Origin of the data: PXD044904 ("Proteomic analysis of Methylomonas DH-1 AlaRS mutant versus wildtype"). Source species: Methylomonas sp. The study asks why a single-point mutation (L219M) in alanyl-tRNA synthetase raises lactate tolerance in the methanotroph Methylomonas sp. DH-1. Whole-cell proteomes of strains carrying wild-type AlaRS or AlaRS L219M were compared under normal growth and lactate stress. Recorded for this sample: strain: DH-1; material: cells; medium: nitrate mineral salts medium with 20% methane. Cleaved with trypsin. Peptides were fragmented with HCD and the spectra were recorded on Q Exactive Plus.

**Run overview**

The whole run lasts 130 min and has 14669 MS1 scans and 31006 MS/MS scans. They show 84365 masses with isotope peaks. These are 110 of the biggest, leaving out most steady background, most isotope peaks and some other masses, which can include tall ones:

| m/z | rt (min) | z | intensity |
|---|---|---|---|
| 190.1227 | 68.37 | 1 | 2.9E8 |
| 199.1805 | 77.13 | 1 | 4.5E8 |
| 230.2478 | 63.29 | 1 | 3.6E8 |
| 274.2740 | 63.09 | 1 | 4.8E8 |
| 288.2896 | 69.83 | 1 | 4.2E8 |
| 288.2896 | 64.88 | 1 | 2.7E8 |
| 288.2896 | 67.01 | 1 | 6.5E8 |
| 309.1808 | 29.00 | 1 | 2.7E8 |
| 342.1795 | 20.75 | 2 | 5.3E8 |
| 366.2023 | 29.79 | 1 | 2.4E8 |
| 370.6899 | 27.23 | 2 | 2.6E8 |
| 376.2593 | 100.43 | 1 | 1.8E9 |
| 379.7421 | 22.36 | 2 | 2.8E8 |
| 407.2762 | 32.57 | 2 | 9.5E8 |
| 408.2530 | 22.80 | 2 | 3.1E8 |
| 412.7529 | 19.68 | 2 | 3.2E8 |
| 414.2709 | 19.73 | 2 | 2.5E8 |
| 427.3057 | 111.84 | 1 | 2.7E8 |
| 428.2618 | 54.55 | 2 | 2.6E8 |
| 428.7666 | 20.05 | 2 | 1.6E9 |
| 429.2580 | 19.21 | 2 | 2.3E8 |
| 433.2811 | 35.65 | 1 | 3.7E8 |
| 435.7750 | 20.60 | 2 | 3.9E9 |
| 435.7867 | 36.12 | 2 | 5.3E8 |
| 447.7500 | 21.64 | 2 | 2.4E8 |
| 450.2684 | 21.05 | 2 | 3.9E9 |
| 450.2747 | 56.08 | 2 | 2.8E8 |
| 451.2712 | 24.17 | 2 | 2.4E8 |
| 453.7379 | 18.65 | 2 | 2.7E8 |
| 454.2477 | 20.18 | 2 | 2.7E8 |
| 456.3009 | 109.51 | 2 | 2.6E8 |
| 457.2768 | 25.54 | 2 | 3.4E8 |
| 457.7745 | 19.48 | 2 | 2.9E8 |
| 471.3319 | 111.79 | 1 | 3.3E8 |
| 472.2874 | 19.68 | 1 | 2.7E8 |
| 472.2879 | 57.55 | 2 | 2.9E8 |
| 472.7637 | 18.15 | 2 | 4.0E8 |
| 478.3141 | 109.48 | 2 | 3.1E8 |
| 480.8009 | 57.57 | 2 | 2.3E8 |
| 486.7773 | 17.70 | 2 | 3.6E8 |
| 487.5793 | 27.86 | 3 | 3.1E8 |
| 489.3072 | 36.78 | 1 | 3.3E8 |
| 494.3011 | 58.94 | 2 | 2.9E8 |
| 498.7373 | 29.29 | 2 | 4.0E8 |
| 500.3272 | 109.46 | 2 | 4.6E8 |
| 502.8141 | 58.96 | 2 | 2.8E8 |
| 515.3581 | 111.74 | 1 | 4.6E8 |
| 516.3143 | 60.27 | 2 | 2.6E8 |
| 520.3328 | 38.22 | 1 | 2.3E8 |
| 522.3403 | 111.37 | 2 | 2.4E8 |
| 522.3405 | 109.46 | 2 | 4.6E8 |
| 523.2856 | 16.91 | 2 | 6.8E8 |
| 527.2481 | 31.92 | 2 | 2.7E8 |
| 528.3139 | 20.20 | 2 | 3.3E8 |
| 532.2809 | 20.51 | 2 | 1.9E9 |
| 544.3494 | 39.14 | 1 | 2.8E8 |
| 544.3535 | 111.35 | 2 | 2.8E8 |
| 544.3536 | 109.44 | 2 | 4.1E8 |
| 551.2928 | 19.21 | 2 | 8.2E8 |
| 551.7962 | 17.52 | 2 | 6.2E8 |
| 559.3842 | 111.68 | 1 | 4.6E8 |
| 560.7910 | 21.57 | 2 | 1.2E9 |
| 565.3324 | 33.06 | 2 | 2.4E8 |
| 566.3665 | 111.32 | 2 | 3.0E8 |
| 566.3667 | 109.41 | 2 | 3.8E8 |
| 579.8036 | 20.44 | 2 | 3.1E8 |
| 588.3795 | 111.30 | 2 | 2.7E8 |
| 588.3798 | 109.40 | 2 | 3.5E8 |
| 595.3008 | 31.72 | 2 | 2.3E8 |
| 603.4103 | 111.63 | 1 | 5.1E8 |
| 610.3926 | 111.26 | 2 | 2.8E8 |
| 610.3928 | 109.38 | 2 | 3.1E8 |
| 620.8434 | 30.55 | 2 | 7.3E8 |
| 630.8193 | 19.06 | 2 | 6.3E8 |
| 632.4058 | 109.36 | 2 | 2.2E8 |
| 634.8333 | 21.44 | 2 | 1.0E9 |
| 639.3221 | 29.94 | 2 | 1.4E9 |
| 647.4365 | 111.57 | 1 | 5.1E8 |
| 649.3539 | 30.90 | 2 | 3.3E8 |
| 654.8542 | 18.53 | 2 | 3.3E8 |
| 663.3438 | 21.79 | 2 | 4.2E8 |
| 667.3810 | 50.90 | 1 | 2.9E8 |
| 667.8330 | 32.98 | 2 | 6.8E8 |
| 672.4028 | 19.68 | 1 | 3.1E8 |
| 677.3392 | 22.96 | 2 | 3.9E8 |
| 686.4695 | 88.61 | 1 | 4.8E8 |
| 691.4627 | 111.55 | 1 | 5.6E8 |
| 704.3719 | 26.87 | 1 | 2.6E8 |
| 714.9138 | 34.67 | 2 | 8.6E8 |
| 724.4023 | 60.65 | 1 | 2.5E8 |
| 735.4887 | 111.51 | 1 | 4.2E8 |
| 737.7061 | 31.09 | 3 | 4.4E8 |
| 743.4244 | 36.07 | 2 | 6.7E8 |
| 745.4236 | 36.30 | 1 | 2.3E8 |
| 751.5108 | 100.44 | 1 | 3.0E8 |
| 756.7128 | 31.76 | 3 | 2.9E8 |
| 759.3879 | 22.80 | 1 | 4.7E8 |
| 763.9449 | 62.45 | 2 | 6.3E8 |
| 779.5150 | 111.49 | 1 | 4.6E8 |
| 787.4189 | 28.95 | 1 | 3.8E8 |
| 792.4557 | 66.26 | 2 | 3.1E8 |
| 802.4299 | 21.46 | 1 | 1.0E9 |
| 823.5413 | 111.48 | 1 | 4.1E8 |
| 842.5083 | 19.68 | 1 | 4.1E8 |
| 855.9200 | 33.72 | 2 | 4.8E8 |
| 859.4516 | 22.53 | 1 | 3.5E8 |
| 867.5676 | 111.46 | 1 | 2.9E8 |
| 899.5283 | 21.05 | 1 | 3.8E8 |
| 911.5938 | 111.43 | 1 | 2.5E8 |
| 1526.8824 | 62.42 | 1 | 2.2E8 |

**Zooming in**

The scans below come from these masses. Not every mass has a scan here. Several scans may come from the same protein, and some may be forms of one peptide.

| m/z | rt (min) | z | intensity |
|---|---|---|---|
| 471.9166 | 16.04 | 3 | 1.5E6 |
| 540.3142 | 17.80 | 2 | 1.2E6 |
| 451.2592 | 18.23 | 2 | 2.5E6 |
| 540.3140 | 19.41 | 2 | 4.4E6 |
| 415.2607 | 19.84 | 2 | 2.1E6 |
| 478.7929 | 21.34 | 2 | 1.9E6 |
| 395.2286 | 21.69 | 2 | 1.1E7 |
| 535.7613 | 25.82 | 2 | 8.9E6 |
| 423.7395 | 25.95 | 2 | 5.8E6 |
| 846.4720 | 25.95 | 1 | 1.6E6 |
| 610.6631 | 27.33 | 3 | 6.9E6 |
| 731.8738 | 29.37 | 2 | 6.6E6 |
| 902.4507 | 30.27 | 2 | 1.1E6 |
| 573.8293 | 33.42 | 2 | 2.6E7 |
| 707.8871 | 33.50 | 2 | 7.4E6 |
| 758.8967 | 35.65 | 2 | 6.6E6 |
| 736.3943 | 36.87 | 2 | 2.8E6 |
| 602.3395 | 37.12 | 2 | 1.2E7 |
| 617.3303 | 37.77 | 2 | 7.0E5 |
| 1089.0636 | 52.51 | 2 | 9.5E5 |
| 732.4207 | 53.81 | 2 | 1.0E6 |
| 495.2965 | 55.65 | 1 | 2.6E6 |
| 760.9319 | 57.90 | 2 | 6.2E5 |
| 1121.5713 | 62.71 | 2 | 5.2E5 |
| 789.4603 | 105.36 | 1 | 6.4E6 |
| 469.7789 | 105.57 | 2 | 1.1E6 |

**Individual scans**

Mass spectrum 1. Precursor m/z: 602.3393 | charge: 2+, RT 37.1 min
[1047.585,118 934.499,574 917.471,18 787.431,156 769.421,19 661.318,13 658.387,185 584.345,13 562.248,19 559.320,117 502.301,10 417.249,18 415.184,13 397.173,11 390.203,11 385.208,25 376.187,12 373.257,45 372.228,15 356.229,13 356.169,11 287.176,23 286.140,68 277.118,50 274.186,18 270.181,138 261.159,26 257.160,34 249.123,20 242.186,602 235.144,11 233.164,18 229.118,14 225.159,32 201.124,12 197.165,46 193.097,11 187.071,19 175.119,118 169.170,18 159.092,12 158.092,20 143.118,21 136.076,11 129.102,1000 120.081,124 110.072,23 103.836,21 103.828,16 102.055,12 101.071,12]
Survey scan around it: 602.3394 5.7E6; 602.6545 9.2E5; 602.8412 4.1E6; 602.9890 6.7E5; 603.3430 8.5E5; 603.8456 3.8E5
Sequences that fit:
  (+57.02)-VLFEVGEVVR: 0.85
Protein: Transcription termination/antitermination protein NusG (nusG, A0A177NRX3, Methylomonas koyamae)
Explained peaks: 102.06 -> immonium E, 120.08 -> immonium F, 129.10 -> a1, 158.09 -> y1-17, 175.12 -> y1, 187.07 -> int. GE, 201.12 -> int. EV-28, 229.12 -> int. EV, 233.16 -> int. LF-28, 242.19 -> a2, 249.12 -> int. FE-28, 257.16 -> y2-17, 261.16 -> int. LF, 270.18 -> b2, 274.19 -> y2, 277.12 -> int. FE, 286.14 -> int. EVG, 356.23 -> y3-17, 373.26 -> y3, 376.19 -> int. FEV, 385.21 -> int. VGEV, 390.20 -> int. LFE, 415.18 -> int. EVGE, 417.25 -> b3, 502.30 -> y4, 559.32 -> y5, 658.39 -> y6, 769.42 -> y7-18, 787.43 -> y7, 917.47 -> y8-17, 934.50 -> y8, 1047.59 -> y9

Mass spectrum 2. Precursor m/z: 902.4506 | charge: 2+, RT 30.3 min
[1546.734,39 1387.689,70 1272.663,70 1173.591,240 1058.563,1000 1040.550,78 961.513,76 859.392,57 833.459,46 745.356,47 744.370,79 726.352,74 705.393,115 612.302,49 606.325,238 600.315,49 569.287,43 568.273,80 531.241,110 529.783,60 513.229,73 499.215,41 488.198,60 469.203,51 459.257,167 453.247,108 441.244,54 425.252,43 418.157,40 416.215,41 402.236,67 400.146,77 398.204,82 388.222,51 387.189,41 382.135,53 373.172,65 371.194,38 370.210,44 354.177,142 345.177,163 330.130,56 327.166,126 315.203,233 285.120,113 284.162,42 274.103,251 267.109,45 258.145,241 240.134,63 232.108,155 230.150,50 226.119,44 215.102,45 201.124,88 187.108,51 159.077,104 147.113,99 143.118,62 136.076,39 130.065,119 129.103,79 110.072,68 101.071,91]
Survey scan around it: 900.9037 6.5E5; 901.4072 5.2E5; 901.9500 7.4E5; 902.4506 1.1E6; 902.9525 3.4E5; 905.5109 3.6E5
Sequences that fit:
  SGISADVDPGAQVFGSPAK isolated at M+1: 0.99
Protein: UDP-3-O-acylglucosamine N-acyltransferase (lpxD, A0A177NQG7, Methylomonas koyamae)
Explained peaks: 101.07 -> immonium Q, 129.10 -> y1-18, 147.11 -> y1, 159.08 -> int. SA, 187.11 -> int. DV-28, 201.12 -> y2-17, 215.10 -> int. DV, 226.12 -> int. PGA, 230.15 -> a3, 240.13 -> b3-18, 258.15 -> b3, 274.10 -> int. SAD, 315.20 -> y3, 327.17 -> b4-18, 330.13 -> int. DVD, 345.18 -> b4, 354.18 -> int. PGAQ, 373.17 -> int. SADV, 387.19 -> int. ISAD, 388.22 -> a5, 398.20 -> b5-18, 402.24 -> y4, 416.22 -> b5, 441.24 -> y5-18, 453.25 -> int. PGAQV, 459.26 -> y5, 513.23 -> b6-18, 529.78 -> y11(2+), 531.24 -> b6, 600.32 -> int. PGAQVF, 606.33 -> y6, 612.30 -> b7-18, 705.39 -> y7, 833.46 -> y8, 961.51 -> y10, 1040.55 -> y11-18, 1058.56 -> y11, 1173.59 -> y12, 1272.66 -> y13, 1387.69 -> y14

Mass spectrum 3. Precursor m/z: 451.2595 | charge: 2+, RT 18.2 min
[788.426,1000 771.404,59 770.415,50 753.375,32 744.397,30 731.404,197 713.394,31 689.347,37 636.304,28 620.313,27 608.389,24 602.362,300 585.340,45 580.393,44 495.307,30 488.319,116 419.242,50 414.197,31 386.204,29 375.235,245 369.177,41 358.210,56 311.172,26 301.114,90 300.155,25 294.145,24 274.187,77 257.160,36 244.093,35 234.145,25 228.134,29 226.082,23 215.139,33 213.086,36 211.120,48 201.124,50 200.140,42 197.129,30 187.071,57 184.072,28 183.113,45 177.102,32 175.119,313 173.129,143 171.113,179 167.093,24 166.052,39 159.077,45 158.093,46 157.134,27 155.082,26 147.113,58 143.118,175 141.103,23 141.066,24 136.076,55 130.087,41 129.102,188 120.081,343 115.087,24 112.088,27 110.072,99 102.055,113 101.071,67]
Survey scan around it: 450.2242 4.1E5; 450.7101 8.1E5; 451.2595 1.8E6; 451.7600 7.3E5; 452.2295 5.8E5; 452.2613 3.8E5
Sequences that fit:
  IGENITVR: 0.99
Protein: Elongation factor Ts (tsf, A0A177ND50, Methylomonas koyamae)
Explained peaks: 102.06 -> immonium E, 112.09 -> immonium R-17, 143.12 -> a2, 158.09 -> y1-17, 159.08 -> int. GE-28, 171.11 -> b2, 173.13 -> int. TV-28, 175.12 -> y1, 183.11 -> int. TV-18, 187.07 -> int. GE, 197.13 -> int. IT-18, 200.14 -> int. NI-28, 201.12 -> int. TV, 215.14 -> int. IT, 226.08 -> int. EN-18, 228.13 -> int. NI, 244.09 -> int. EN, 257.16 -> y2-17, 274.19 -> y2, 300.16 -> b3, 301.11 -> int. GEN, 358.21 -> y3-17, 375.24 -> y3, 386.20 -> y7-17(2+), 414.20 -> b4, 488.32 -> y4, 585.34 -> y5-17, 602.36 -> y5, 713.39 -> y6-18, 731.40 -> y6, 770.42 -> y7-18, 771.40 -> y7-17, 788.43 -> y7

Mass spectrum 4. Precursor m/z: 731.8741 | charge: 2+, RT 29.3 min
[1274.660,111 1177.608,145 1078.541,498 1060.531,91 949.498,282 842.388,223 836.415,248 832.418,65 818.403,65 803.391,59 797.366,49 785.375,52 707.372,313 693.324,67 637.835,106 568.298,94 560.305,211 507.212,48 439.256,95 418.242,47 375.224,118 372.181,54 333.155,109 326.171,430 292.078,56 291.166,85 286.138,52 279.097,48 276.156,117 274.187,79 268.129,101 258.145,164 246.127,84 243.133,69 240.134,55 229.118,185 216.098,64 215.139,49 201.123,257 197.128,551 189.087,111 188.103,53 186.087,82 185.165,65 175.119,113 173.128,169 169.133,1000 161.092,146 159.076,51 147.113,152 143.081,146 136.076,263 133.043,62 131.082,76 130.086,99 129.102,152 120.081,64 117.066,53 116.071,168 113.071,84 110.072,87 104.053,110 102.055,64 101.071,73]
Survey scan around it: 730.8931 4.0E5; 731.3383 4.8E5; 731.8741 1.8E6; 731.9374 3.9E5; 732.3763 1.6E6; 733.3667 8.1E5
Sequences that fit:
  STPVELEFGQVEK: 0.99
Protein: Transcription termination/antitermination protein NusG (nusG, A0A177NRX3, Methylomonas koyamae)
Explained peaks: 101.07 -> immonium Q, 102.06 -> immonium E, 120.08 -> immonium F, 129.10 -> y1-18, 130.09 -> y1-17, 147.11 -> y1, 161.09 -> a2, 189.09 -> b2, 258.15 -> a3, 268.13 -> b3-18, 276.16 -> y2, 286.14 -> b3, 326.17 -> int. PVE, 333.16 -> int. FGQ, 375.22 -> y3, 439.26 -> int. PVEL, 560.31 -> y5, 568.30 -> int. PVELE, 637.84 -> y11(2+), 707.37 -> y6, 818.40 -> y7-18, 836.42 -> y7, 949.50 -> y8, 1060.53 -> y9-18, 1078.54 -> y9, 1177.61 -> y10, 1274.66 -> y11

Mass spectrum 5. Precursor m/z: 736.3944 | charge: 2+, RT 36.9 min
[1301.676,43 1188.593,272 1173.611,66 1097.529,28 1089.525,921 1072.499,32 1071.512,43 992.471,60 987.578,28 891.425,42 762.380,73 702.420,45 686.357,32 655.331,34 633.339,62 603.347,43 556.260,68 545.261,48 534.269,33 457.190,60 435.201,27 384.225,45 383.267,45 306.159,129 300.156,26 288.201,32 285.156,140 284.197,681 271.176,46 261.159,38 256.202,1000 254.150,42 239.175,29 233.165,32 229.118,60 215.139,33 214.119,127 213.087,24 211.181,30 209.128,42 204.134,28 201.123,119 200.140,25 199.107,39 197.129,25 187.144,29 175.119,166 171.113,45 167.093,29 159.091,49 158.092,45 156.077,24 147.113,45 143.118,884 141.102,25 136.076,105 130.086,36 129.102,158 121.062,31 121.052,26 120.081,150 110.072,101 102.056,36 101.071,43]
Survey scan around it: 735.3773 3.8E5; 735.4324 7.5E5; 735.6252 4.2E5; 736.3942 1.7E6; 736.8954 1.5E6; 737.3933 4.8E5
Sequences that fit:
  (+57.02)-ILVPTEEVVEMR: 0.85
Protein: Transcription termination/antitermination protein NusG (nusG, A0A177NRX3, Methylomonas koyamae)
Explained peaks: 102.06 -> immonium E, 143.12 -> a1, 158.09 -> y1-17, 171.11 -> b1, 175.12 -> y1, 197.13 -> int. VP, 199.11 -> int. PT, 201.12 -> int. EV-28, 229.12 -> int. EV, 256.20 -> a2, 284.20 -> b2, 306.16 -> y2, 383.27 -> b3, 435.20 -> y3, 457.19 -> int. PTEE, 534.27 -> y4, 545.26 -> y9(2+), 556.26 -> int. PTEEV, 633.34 -> y5, 655.33 -> int. PTEEVV, 762.38 -> y6, 891.43 -> y7, 992.47 -> y8, 1071.51 -> y9-18, 1072.50 -> y9-17, 1089.53 -> y9, 1188.59 -> y10, 1301.68 -> y11

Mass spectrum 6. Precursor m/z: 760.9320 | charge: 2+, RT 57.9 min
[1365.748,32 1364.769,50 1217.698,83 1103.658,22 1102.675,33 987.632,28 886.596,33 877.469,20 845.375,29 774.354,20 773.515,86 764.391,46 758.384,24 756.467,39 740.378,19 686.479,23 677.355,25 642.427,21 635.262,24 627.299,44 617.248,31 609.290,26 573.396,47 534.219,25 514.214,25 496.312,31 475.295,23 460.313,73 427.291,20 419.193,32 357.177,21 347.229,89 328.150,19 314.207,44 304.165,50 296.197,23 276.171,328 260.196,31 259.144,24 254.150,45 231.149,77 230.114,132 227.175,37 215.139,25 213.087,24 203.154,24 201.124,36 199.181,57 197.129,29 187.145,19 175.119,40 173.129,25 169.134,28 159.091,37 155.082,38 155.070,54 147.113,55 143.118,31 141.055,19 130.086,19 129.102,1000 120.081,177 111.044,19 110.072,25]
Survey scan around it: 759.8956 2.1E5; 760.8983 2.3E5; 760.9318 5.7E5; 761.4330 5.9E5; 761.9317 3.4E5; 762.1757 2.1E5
Sequences that fit:
  (+57.02)-VFDDTISLLLSIK: 0.90
Protein: diguanylate cyclase (A1356_09225, A0AA91I6V0, Methylomonas koyamae)
Explained peaks: 120.08 -> immonium F, 129.10 -> a1, 130.09 -> y1-17, 147.11 -> y1, 173.13 -> int. IS-28, 187.15 -> int. TI-28, 197.13 -> int. TI-18, 199.18 -> int. LL-28, 201.12 -> int. IS, 215.14 -> int. TI, 227.18 -> int. LL, 260.20 -> y2, 276.17 -> a2, 296.20 -> int. ISL-18, 304.17 -> b2, 314.21 -> int. ISL, 347.23 -> y3, 419.19 -> b3, 427.29 -> int. ISLL, 460.31 -> y4, 534.22 -> b4, 573.40 -> y5, 635.26 -> b5, 686.48 -> y6, 773.52 -> y7, 886.60 -> y8, 1102.68 -> y10, 1217.70 -> y11, 1364.77 -> y12

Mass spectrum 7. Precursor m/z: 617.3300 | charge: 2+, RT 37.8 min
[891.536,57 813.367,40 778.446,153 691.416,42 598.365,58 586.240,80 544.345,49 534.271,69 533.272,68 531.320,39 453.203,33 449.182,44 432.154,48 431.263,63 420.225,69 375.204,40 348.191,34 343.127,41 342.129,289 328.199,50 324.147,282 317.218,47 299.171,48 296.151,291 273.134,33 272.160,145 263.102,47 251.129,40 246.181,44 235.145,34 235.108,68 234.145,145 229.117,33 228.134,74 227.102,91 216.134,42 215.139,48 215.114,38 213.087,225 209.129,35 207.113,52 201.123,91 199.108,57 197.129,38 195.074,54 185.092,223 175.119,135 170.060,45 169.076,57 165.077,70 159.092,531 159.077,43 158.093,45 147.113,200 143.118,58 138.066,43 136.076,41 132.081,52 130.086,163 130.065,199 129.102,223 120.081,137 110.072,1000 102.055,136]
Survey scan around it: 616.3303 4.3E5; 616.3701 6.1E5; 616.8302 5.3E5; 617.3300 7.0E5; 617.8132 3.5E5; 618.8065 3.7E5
Sequences that fit:
  DPEISFLNAVK isolated at M+1: 0.99
Protein: UDP-3-O-acylglucosamine N-acyltransferase (lpxD, A0A177NQG7, Methylomonas koyamae)
Explained peaks: 102.06 -> immonium E, 120.08 -> immonium F, 129.10 -> y1-18, 130.09 -> y1-17, 147.11 -> y1, 185.09 -> a2, 195.07 -> b2-18, 213.09 -> b2, 246.18 -> y2, 299.17 -> int. LNA, 317.22 -> y3, 342.13 -> b3, 348.19 -> int. ISF, 375.20 -> int. FLN, 431.26 -> y4, 544.35 -> y5, 691.42 -> y6, 778.45 -> y7, 891.54 -> y8

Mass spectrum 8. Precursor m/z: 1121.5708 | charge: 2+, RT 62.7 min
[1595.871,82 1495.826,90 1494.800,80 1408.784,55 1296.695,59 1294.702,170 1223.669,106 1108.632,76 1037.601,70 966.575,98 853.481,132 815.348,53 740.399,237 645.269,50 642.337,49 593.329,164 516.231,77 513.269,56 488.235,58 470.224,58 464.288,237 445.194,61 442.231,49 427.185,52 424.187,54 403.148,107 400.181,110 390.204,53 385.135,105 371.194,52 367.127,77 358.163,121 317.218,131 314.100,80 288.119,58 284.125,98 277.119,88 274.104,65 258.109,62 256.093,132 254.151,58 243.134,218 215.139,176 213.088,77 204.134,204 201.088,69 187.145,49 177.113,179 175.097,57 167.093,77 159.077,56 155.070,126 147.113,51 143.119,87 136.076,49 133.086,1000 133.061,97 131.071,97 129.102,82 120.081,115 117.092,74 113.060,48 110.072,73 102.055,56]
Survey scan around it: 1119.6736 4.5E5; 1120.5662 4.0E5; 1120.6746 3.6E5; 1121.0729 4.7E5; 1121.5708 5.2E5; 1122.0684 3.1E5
Sequences that fit:
  LEDSAETSLADAALLFEFLGK isolated at M+2: 0.99
Protein: diguanylate cyclase (A1356_09225, A0AA91I6V0, Methylomonas koyamae)
Explained peaks: 102.06 -> immonium E, 120.08 -> immonium F, 129.10 -> y1-18, 147.11 -> y1, 159.08 -> int. SA, 201.09 -> int. AE, 204.13 -> y2, 215.14 -> a2, 243.13 -> b2, 256.09 -> int. DSA-18, 258.11 -> int. ADA, 274.10 -> int. DSA, 277.12 -> int. FE, 288.12 -> int. SAE, 317.22 -> y3, 358.16 -> b3, 371.19 -> int. LADA, 390.20 -> int. LFE, 403.15 -> int. EDSA, 424.19 -> int. FEF, 427.19 -> b4-18, 445.19 -> b4, 464.29 -> y4, 488.24 -> a5, 516.23 -> b5, 593.33 -> y5, 645.27 -> b6, 740.40 -> y6, 815.35 -> b8-18, 853.48 -> y7, 966.58 -> y8, 1037.60 -> y9, 1108.63 -> y10, 1223.67 -> y11, 1294.70 -> y12, 1595.87 -> y15

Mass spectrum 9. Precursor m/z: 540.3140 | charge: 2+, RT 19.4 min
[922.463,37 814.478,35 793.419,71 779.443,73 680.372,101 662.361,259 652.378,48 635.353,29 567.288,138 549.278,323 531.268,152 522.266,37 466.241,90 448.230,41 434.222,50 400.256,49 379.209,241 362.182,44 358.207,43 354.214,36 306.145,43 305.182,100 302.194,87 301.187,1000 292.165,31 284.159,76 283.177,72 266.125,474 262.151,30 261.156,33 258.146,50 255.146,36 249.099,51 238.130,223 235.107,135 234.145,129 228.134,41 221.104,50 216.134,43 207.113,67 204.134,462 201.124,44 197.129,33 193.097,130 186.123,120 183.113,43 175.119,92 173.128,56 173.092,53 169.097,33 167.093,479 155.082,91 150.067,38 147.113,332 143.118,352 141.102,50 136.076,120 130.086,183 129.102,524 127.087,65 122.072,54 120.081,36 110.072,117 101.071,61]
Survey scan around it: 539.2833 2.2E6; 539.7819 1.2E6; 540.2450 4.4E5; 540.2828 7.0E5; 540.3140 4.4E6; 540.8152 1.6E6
Sequences that fit:
  (+57.02)-HAISTIVPGK: 0.65
  H(+57.02)AISTIVPGK: 0.05
Protein: RNA-binding protein Hfq (hfq, A0A177M2C1, Methylomonas methanica), if the peptide is right
Explained peaks, assuming the first: 110.07 -> immonium H, 127.09 -> int. PG-28, 129.10 -> y1-18, 130.09 -> y1-17, 147.11 -> y1, 155.08 -> int. PG, 167.09 -> a1, 173.13 -> int. IS-28, 183.11 -> int. IS-18, 186.12 -> y2-18, 197.13 -> int. VP, 201.12 -> int. IS, 204.13 -> y2, 238.13 -> a2, 266.13 -> b2, 283.18 -> y3-18, 284.16 -> y3-17, 301.19 -> y3, 379.21 -> b3, 400.26 -> y4, 448.23 -> b4-18, 466.24 -> b4, 549.28 -> b5-18, 567.29 -> b5, 652.38 -> a6, 662.36 -> b6-18, 680.37 -> b6, 779.44 -> b7

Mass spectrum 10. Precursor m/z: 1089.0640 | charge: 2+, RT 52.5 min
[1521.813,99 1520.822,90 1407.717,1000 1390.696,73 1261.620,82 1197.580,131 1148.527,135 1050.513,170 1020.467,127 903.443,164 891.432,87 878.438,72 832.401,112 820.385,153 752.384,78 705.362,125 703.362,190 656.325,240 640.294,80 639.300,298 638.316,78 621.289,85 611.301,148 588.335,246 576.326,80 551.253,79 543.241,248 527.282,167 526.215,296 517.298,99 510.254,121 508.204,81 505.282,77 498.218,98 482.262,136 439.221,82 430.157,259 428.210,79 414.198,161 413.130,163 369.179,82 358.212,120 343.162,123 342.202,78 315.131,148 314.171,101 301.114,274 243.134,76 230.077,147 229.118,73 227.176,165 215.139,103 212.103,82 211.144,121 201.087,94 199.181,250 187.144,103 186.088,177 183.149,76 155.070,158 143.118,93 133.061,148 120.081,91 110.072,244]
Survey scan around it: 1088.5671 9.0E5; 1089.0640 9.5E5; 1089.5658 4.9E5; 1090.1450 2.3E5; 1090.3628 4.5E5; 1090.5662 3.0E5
Sequences that fit:
  LLDNAEIPLFFAEDAEQLK isolated at M+1: 0.99
Protein: diguanylate cyclase (A1356_09225, A0AA91I6V0, Methylomonas koyamae)
Explained peaks: 120.08 -> immonium F, 183.15 -> int. IP-28, 186.09 -> int. NA, 199.18 -> a2, 201.09 -> int. AE, 211.14 -> int. IP, 215.14 -> int. EI-28, 227.18 -> b2, 229.12 -> int. LD, 230.08 -> int. DN, 243.13 -> int. EI, 301.11 -> int. DNA, 314.17 -> int. AEI, 315.13 -> int. NAE, 342.20 -> b3, 343.16 -> int. LDN, 358.21 -> int. PLF, 414.20 -> int. LDNA, 430.16 -> int. DNAE, 439.22 -> b4-17, 505.28 -> int. PLFF, 510.25 -> b5-17, 517.30 -> y4, 527.28 -> b5, 588.34 -> y5, 638.32 -> b6-18, 639.30 -> b6-17, 656.33 -> b6, 703.36 -> y6, 705.36 -> int. PLFFAE, 752.38 -> b7-17, 832.40 -> y7, 903.44 -> y8, 1050.51 -> y9, 1197.58 -> y10, 1390.70 -> y12-17, 1407.72 -> y12

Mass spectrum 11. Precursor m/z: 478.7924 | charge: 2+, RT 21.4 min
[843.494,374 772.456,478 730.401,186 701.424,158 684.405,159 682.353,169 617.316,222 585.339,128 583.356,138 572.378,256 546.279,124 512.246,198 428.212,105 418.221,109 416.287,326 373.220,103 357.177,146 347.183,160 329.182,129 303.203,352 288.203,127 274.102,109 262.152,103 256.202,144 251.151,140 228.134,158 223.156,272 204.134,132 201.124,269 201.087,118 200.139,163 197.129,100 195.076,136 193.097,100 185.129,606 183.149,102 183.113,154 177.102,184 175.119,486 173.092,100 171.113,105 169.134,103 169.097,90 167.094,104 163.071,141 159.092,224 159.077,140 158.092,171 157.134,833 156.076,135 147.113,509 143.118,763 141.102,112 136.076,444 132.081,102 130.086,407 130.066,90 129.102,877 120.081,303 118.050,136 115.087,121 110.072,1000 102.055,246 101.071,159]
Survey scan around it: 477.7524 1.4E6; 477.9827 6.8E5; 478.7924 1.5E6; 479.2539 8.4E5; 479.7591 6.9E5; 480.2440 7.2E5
Sequences that fit:
  IAAEGVIGVK: 0.99
Protein: Elongation factor Ts (tsf, A0A177ND50, Methylomonas koyamae)
Explained peaks: 102.06 -> immonium E, 129.10 -> y1-18, 130.09 -> y1-17, 147.11 -> y1, 157.13 -> a2, 185.13 -> b2, 303.20 -> y3, 357.18 -> int. AEGV, 416.29 -> y4, 572.38 -> y6, 701.42 -> y7, 772.46 -> y8, 843.49 -> y9

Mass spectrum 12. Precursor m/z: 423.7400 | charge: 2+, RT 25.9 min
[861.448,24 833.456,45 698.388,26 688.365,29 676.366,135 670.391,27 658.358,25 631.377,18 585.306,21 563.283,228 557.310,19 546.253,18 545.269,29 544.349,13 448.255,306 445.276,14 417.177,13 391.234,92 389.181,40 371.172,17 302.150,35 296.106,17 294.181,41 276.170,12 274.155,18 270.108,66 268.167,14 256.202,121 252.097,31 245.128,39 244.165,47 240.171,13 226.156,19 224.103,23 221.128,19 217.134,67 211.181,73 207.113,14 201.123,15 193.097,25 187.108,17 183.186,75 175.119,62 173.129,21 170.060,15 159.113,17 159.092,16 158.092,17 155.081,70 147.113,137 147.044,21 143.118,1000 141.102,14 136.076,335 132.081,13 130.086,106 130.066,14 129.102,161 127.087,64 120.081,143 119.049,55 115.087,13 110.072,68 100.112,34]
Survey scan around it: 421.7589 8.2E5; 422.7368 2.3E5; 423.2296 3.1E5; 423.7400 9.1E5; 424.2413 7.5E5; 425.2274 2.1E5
Sequences that fit:
  (+57.02)-IIDGPFK: 0.85
Protein: Transcription termination/antitermination protein NusG (nusG, A0A177NRX3, Methylomonas koyamae)
Explained peaks: 120.08 -> immonium F, 127.09 -> int. GP-28, 129.10 -> y1-18, 130.09 -> y1-17, 143.12 -> a1, 147.11 -> y1, 155.08 -> int. GP, 217.13 -> int. PF-28, 245.13 -> int. PF, 256.20 -> a2, 270.11 -> int. DGP, 276.17 -> y2-18, 294.18 -> y2, 302.15 -> int. GPF, 391.23 -> y3, 417.18 -> int. DGPF, 448.26 -> y4, 545.27 -> y5-18, 546.25 -> y5-17, 563.28 -> y5, 658.36 -> y6-18, 676.37 -> y6

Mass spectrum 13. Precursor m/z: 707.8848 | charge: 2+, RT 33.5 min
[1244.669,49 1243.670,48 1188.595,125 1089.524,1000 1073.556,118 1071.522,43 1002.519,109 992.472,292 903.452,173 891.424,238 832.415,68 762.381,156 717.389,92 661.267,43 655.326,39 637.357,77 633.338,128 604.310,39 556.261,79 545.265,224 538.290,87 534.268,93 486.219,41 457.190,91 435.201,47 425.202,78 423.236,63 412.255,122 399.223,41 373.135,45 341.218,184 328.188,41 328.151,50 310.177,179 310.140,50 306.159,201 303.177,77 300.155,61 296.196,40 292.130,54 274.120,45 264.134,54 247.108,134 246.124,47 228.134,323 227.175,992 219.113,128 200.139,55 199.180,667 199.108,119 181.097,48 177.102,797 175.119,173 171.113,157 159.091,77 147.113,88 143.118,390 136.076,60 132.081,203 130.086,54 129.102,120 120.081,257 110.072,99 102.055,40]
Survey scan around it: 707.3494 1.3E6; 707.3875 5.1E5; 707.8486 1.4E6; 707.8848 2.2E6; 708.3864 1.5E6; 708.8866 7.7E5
Compared with scan 5, this peptide measures about 57.02 Da lighter. Recurring here: that scan's y4, y5, y6, y7, y8, y9, y9(2+) and y10. Moved by the same mass: that scan's b2 to 227.18.
Sequences that fit:
  ILVPTEEVVEMR: 0.99
Protein: Transcription termination/antitermination protein NusG (nusG, A0A177NRX3, Methylomonas koyamae)
Explained peaks: 102.06 -> immonium E, 171.11 -> int. PT-28, 175.12 -> y1, 181.10 -> int. PT-18, 199.11 -> int. PT, 199.18 -> a2, 227.18 -> b2, 306.16 -> y2, 310.14 -> int. PTE-18, 310.18 -> int. EVV-18, 328.15 -> int. PTE, 328.19 -> int. EVV, 435.20 -> y3, 457.19 -> int. PTEE, 534.27 -> y4, 545.27 -> y9(2+), 556.26 -> int. PTEEV, 633.34 -> y5, 655.33 -> int. PTEEVV, 762.38 -> y6, 891.42 -> y7, 992.47 -> y8, 1071.52 -> y9-18, 1089.52 -> y9, 1188.60 -> y10

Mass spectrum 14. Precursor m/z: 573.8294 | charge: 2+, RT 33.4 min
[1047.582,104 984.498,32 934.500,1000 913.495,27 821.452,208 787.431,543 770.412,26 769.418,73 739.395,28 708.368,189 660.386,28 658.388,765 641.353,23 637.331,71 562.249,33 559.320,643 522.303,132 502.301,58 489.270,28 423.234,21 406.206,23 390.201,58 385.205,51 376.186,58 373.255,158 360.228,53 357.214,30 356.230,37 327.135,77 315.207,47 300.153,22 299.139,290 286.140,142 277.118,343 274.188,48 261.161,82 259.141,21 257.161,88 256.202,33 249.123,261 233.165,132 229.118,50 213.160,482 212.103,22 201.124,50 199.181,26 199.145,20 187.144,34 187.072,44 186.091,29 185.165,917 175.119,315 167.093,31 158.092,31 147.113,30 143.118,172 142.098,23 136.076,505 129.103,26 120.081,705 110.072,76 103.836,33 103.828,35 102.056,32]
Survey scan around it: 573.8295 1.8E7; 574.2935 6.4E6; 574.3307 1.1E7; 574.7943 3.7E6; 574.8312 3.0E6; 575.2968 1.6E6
Relative to scan 1, this peptide measures about 57.02 Da lighter. The peaks in common include scan 1's y2, y3, y4, y5, y6, y7, y8 and y9. Moved by the same mass: that scan's b2 to 213.16, b3 to 360.23.
Sequences that fit:
  VLFEVGEVVR: 0.99
Protein: Transcription termination/antitermination protein NusG (nusG, A0A177NRX3, Methylomonas koyamae)
Explained peaks: 102.06 -> immonium E, 120.08 -> immonium F, 158.09 -> y1-17, 175.12 -> y1, 185.17 -> a2, 187.07 -> int. GE, 199.15 -> int. VV, 201.12 -> int. EV-28, 213.16 -> b2, 229.12 -> int. EV, 233.17 -> int. LF-28, 249.12 -> int. FE-28, 257.16 -> y2-17, 261.16 -> int. LF, 274.19 -> y2, 277.12 -> int. FE, 286.14 -> int. EVG, 356.23 -> y3-17, 360.23 -> b3, 373.26 -> y3, 376.19 -> int. FEV, 390.20 -> int. LFE, 489.27 -> b4, 502.30 -> y4, 559.32 -> y5, 658.39 -> y6, 769.42 -> y7-18, 770.41 -> y7-17, 787.43 -> y7, 934.50 -> y8, 1047.58 -> y9
Further peaks fit a co-eluting peptide: YYIADVFTR (2+, m/z 574.29): 327.14 -> b2, 423.23 -> y3, 522.30 -> y4, 637.33 -> y5, 708.37 -> y6, 821.45 -> y7

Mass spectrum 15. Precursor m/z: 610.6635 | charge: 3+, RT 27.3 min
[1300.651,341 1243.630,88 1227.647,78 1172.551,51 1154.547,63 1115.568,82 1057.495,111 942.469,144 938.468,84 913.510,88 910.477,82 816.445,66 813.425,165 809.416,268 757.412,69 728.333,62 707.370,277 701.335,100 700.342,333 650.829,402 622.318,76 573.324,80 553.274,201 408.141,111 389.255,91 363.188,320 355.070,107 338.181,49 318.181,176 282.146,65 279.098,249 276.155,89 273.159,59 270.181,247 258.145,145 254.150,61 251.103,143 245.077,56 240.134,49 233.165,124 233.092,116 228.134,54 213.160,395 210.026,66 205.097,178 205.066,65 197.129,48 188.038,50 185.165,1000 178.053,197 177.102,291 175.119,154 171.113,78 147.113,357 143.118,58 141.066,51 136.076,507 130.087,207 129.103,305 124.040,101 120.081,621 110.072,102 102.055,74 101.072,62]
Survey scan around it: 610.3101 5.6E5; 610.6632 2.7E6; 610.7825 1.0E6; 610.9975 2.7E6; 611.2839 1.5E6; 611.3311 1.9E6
Sequences that fit:
  VLGFIGGASDRPSPISEK: 0.99
Protein: Transcription termination/antitermination protein NusG (nusG, A0A177NRX3, Methylomonas koyamae)
Explained peaks: 102.06 -> immonium E, 120.08 -> immonium F, 129.10 -> y1-18, 130.09 -> y1-17, 143.12 -> int. LG-28, 147.11 -> y1, 171.11 -> int. LG, 177.10 -> int. GF-28, 185.17 -> a2, 205.10 -> int. GF, 213.16 -> b2, 228.13 -> int. IGG, 258.15 -> y2-18, 270.18 -> b3, 276.16 -> y2, 282.15 -> int. PSP, 318.18 -> int. LGF, 363.19 -> y3, 573.32 -> y5, 622.32 -> y12(2+), 650.83 -> y13(2+), 707.37 -> y14(2+), 757.41 -> y7, 809.42 -> y16(2+), 913.51 -> y8, 1115.57 -> y10, 1243.63 -> y12, 1300.65 -> y13
Further peaks fit a co-eluting peptide: YDELFSQYR (2+, m/z 610.78): 175.12 -> y1, 279.10 -> b2, 338.18 -> y2, 408.14 -> b3, 553.27 -> y4, 700.34 -> y5, 813.43 -> y6, 942.47 -> y7, 1057.50 -> y8

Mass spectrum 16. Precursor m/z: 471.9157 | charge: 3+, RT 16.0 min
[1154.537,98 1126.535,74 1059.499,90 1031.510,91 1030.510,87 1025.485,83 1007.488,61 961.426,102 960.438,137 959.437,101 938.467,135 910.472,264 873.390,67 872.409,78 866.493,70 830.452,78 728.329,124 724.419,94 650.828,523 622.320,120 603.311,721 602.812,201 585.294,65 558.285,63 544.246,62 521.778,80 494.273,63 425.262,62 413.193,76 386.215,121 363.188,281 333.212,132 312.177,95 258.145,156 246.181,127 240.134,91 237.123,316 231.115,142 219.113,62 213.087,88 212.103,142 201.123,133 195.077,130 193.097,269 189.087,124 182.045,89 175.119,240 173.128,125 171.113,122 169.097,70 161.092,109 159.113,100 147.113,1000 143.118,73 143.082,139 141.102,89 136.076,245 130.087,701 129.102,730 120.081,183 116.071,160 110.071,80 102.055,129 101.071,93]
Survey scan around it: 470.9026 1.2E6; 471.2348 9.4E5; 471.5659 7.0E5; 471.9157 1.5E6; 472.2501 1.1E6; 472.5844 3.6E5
Relative to scan 15, this peptide measures about 416.24 Da lighter. Shared peaks include that scan's y1, y3, y12(2+) and y13(2+).
Sequences that fit:
  IGGASDRPSPISEK: 0.90
Protein: Transcription termination/antitermination protein NusG (nusG, A0A177NRX3, Methylomonas koyamae)
Explained peaks: 102.06 -> immonium E, 129.10 -> y1-18, 130.09 -> y1-17, 143.12 -> a2, 147.11 -> y1, 171.11 -> b2, 258.15 -> y2-18, 363.19 -> y3, 558.29 -> y10(2+), 585.29 -> y11-17(2+), 622.32 -> y12(2+), 650.83 -> y13(2+), 910.47 -> a10, 938.47 -> b10

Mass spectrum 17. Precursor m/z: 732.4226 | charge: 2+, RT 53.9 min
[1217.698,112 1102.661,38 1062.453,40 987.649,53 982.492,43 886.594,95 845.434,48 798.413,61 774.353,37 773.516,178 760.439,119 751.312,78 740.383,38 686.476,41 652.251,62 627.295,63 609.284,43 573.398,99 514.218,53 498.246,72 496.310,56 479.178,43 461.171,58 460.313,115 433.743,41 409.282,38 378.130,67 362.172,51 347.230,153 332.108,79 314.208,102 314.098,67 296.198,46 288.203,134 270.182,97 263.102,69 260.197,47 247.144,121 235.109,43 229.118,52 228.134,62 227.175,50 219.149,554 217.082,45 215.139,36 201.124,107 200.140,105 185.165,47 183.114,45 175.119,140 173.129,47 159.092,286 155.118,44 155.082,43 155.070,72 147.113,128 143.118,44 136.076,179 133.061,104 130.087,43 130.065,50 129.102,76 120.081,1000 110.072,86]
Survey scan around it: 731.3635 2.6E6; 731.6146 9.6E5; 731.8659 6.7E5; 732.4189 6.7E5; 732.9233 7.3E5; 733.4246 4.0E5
Compared with scan 6, the neutral mass is about 57.02 Da lighter. The peaks in common include that scan's y3, y4, y5, y6, y7, y8, y10 and y11. Shifted by that mass: that scan's b2 to 247.14, b3 to 362.17.
Sequences that fit:
  VFDDTISLLLSIK: 0.99
Protein: diguanylate cyclase (A1356_09225, A0AA91I6V0, Methylomonas koyamae)
Explained peaks: 120.08 -> immonium F, 129.10 -> y1-18, 130.09 -> y1-17, 147.11 -> y1, 173.13 -> int. IS-28, 183.11 -> int. IS-18, 201.12 -> int. IS, 215.14 -> int. TI, 217.08 -> int. DT, 219.15 -> a2, 227.18 -> int. LL, 235.11 -> int. FD-28, 247.14 -> b2, 260.20 -> y2, 263.10 -> int. FD, 296.20 -> int. ISL-18, 314.10 -> int. DDT-18, 314.21 -> int. ISL, 332.11 -> int. DDT, 347.23 -> y3, 362.17 -> b3, 378.13 -> int. FDD, 460.31 -> y4, 479.18 -> int. FDDT, 573.40 -> y5, 686.48 -> y6, 773.52 -> y7, 886.59 -> y8, 987.65 -> y9, 1102.66 -> y10, 1217.70 -> y11

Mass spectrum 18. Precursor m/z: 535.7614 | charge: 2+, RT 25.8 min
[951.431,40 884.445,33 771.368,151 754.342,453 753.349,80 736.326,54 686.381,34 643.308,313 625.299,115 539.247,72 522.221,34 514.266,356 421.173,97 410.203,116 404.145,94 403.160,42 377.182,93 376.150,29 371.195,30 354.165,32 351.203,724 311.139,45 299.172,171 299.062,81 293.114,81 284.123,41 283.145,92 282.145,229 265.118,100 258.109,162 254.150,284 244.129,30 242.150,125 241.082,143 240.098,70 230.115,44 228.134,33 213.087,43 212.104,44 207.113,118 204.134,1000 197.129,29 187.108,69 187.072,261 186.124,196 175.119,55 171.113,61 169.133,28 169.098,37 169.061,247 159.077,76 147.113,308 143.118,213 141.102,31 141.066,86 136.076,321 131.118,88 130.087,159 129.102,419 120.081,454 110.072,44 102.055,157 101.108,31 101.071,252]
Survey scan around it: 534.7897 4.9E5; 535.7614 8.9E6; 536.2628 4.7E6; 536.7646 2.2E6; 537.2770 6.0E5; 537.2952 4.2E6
Sequences that fit:
  EGLQEYFGK: 0.99
Protein: Transcription termination/antitermination protein NusG (nusG, A0A177NRX3, Methylomonas koyamae)
Explained peaks: 101.07 -> immonium Q, 101.11 -> immonium K, 102.06 -> a1, 120.08 -> immonium F, 129.10 -> y1-18, 130.09 -> y1-17, 136.08 -> immonium Y, 143.12 -> int. GL-28, 147.11 -> y1, 159.08 -> a2, 169.06 -> b2-18, 171.11 -> int. GL, 186.12 -> y2-18, 187.07 -> b2, 187.11 -> y2-17, 204.13 -> y2, 230.12 -> int. QE-28, 240.10 -> int. QE-18, 242.15 -> int. LQ, 258.11 -> int. QE, 265.12 -> int. EY-28, 282.15 -> b3-18, 283.15 -> int. YF-28, 293.11 -> int. EY, 299.17 -> int. GLQ, 311.14 -> int. YF, 351.20 -> y3, 371.20 -> int. LQE, 377.18 -> y6-18(2+), 403.16 -> int. QEY-18, 410.20 -> b4-18, 421.17 -> int. QEY, 514.27 -> y4, 539.25 -> b5-18, 625.30 -> y5-18, 643.31 -> y5, 754.34 -> y6-17, 771.37 -> y6, 884.45 -> y7

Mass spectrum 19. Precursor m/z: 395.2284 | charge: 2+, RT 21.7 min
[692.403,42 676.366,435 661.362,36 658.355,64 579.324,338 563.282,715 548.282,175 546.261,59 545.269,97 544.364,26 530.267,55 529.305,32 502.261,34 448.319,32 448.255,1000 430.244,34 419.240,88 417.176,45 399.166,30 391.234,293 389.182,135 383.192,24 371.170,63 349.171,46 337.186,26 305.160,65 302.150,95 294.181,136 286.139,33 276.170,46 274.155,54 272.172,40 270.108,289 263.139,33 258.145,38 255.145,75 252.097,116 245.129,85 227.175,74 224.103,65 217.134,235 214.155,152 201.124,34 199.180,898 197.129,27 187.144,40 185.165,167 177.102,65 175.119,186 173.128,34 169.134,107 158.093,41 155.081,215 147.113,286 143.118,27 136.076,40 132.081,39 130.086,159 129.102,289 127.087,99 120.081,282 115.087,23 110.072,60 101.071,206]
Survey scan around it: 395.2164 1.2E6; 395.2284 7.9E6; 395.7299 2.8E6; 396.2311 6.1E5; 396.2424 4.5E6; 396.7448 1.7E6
Compared with scan 12, this peptide measures about 57.02 Da lighter. Shared peaks include that scan's y1, y2, y3, y4, y5 and y6.
Sequences that fit:
  IIDGPFK: 0.95
Protein: Transcription termination/antitermination protein NusG (nusG, A0A177NRX3, Methylomonas koyamae)
Explained peaks: 120.08 -> immonium F, 127.09 -> int. GP-28, 129.10 -> y1-18, 130.09 -> y1-17, 147.11 -> y1, 155.08 -> int. GP, 199.18 -> a2, 217.13 -> int. PF-28, 227.18 -> b2, 245.13 -> int. PF, 270.11 -> int. DGP, 276.17 -> y2-18, 286.14 -> int. IDG, 294.18 -> y2, 302.15 -> int. GPF, 383.19 -> int. IDGP, 391.23 -> y3, 417.18 -> int. DGPF, 430.24 -> y4-18, 448.26 -> y4, 545.27 -> y5-18, 546.26 -> y5-17, 563.28 -> y5, 658.36 -> y6-18, 676.37 -> y6

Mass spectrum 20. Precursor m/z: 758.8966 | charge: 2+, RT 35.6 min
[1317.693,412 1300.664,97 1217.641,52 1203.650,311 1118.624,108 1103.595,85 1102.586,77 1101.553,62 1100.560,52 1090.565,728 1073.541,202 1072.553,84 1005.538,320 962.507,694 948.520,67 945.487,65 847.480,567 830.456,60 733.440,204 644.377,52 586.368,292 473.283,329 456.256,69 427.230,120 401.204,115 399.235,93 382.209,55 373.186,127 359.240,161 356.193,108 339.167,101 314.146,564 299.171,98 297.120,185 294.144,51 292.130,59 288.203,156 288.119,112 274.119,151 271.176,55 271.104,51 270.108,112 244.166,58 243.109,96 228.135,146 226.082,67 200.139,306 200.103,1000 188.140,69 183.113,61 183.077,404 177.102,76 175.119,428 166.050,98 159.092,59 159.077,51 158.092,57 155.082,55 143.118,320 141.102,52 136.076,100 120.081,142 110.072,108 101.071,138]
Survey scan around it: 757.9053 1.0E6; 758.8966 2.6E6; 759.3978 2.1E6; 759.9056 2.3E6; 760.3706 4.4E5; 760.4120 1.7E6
Sequences that fit:
  AQNLQDNFLNALR: 0.99
Protein: RNA-binding protein Hfq (hfq, A0A177M2C1, Methylomonas methanica)
Explained peaks: 101.07 -> immonium Q, 120.08 -> immonium F, 158.09 -> y1-17, 175.12 -> y1, 183.08 -> b2-17, 200.10 -> b2, 200.14 -> int. NL-28, 228.14 -> int. NL, 243.11 -> int. QN, 271.18 -> y2-17, 288.20 -> y2, 297.12 -> b3-17, 299.17 -> int. LNA, 314.15 -> b3, 356.19 -> int. QNL, 359.24 -> y3, 399.24 -> a4, 427.23 -> b4, 456.26 -> y4-17, 473.28 -> y4, 586.37 -> y5, 733.44 -> y6, 830.46 -> y7-17, 847.48 -> y7, 945.49 -> y8-17, 962.51 -> y8, 1072.55 -> y9-18, 1073.54 -> y9-17, 1090.57 -> y9, 1203.65 -> y10, 1300.66 -> y11-17, 1317.69 -> y11

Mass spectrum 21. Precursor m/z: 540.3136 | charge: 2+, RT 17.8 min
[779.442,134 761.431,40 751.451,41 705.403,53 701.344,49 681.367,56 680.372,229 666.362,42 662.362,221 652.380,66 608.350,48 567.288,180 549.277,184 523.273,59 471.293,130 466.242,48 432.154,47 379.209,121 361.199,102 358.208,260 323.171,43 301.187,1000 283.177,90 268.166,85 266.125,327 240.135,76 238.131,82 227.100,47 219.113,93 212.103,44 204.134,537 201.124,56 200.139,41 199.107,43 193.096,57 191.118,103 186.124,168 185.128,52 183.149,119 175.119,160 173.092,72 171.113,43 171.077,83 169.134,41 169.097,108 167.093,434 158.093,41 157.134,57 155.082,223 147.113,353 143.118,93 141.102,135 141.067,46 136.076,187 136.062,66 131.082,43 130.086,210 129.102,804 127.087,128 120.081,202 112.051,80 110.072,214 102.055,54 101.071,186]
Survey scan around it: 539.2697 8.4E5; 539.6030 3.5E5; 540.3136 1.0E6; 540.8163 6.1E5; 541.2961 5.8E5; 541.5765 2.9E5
Sequences that fit:
  (+57.02)-HAISTIVPGK: 0.60
  H(+57.02)AISTIVPGK: 0.15
Protein: RNA-binding protein Hfq (hfq, A0A177M2C1, Methylomonas methanica), if the peptide is right
Explained peaks, assuming the first: 110.07 -> immonium H, 127.09 -> int. PG-28, 129.10 -> y1-18, 130.09 -> y1-17, 147.11 -> y1, 155.08 -> int. PG, 157.13 -> int. AI-28, 167.09 -> a1, 185.13 -> int. AI, 186.12 -> y2-18, 201.12 -> int. IS, 204.13 -> y2, 238.13 -> a2, 266.13 -> b2, 283.18 -> y3-18, 301.19 -> y3, 361.20 -> b3-18, 379.21 -> b3, 466.24 -> b4, 549.28 -> b5-18, 567.29 -> b5, 652.38 -> a6, 662.36 -> b6-18, 680.37 -> b6, 751.45 -> a7, 761.43 -> b7-18, 779.44 -> b7

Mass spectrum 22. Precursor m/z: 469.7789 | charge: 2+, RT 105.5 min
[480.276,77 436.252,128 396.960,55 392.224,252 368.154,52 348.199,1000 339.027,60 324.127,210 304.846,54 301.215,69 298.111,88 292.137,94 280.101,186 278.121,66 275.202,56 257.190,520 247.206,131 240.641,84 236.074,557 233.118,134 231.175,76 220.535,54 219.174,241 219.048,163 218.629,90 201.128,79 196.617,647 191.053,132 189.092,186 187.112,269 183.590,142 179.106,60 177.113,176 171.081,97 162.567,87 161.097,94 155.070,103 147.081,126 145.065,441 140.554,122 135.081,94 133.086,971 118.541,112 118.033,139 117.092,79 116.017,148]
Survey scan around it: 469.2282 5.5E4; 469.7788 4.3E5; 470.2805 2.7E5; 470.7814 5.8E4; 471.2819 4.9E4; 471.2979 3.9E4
Sequences that fit: no confident match

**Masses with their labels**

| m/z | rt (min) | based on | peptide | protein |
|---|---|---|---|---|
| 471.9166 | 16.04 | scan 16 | IGGASDRPSPISEK | nusG |
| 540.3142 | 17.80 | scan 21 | (+57.02)-HAISTIVPGK (uncertain) | hfq, if the peptide is right |
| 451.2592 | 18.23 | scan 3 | IGENITVR | tsf |
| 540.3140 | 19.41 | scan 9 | (+57.02)-HAISTIVPGK (uncertain) | hfq, if the peptide is right |
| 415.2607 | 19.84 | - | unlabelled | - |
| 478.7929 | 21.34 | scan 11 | IAAEGVIGVK | tsf |
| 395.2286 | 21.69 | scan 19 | IIDGPFK | nusG |
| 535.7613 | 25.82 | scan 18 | EGLQEYFGK | nusG |
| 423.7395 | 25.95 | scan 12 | (+57.02)-IIDGPFK | nusG |
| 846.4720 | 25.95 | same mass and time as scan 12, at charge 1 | (+57.02)-IIDGPFK | nusG |
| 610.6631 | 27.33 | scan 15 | VLGFIGGASDRPSPISEK | nusG |
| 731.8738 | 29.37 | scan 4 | STPVELEFGQVEK | nusG |
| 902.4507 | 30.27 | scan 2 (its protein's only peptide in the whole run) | SGISADVDPGAQVFGSPAK isolated at M+1 | lpxD (rests on one peptide) |
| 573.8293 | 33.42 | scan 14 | VLFEVGEVVR | nusG |
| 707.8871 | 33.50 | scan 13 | ILVPTEEVVEMR | nusG |
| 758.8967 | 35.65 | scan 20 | AQNLQDNFLNALR | hfq |
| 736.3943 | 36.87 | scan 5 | (+57.02)-ILVPTEEVVEMR | nusG |
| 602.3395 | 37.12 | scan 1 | (+57.02)-VLFEVGEVVR | nusG |
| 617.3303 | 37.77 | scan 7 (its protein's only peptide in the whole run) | DPEISFLNAVK isolated at M+1 | lpxD (rests on one peptide) |
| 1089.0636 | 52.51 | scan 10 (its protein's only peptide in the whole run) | LLDNAEIPLFFAEDAEQLK isolated at M+1 | diguanylate cyclase (A0AA91I6V0) (rests on one peptide) |
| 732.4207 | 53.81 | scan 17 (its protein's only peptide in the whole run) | VFDDTISLLLSIK | diguanylate cyclase (A0AA91I6V0) (rests on one peptide) |
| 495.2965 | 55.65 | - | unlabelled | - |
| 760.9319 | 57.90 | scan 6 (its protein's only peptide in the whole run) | (+57.02)-VFDDTISLLLSIK | diguanylate cyclase (A0AA91I6V0) (rests on one peptide) |
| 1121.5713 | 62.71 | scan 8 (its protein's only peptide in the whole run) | LEDSAETSLADAALLFEFLGK isolated at M+2 | diguanylate cyclase (A0AA91I6V0) (rests on one peptide) |
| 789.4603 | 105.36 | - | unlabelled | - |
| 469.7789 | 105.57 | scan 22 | unlabelled | - |

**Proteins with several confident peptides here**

- Scans 1, 4, 5, 12, 13, 14, 15, 16, 18 and 19: 7 peptides of Transcription termination/antitermination protein NusG (nusG, A0A177NRX3, Methylomonas koyamae). These scans cover residues 29-49, 85-102, 122-138 and 164-176 of its 177 residues.
- Scans 2 and 7: 2 peptides of UDP-3-O-acylglucosamine N-acyltransferase (lpxD, A0A177NQG7, Methylomonas koyamae). These scans cover residues 79-89 and 290-308 of its 342 residues.
- Scans 3 and 11: 2 peptides of Elongation factor Ts (tsf, A0A177ND50, Methylomonas koyamae). These scans cover residues 55-64 and 134-141 of its 294 residues.
- Scans 6, 8, 10 and 17: 3 peptides of diguanylate cyclase (A1356_09225, A0AA91I6V0, Methylomonas koyamae). These scans cover residues 91-111, 179-197 and 210-222 of its 512 residues.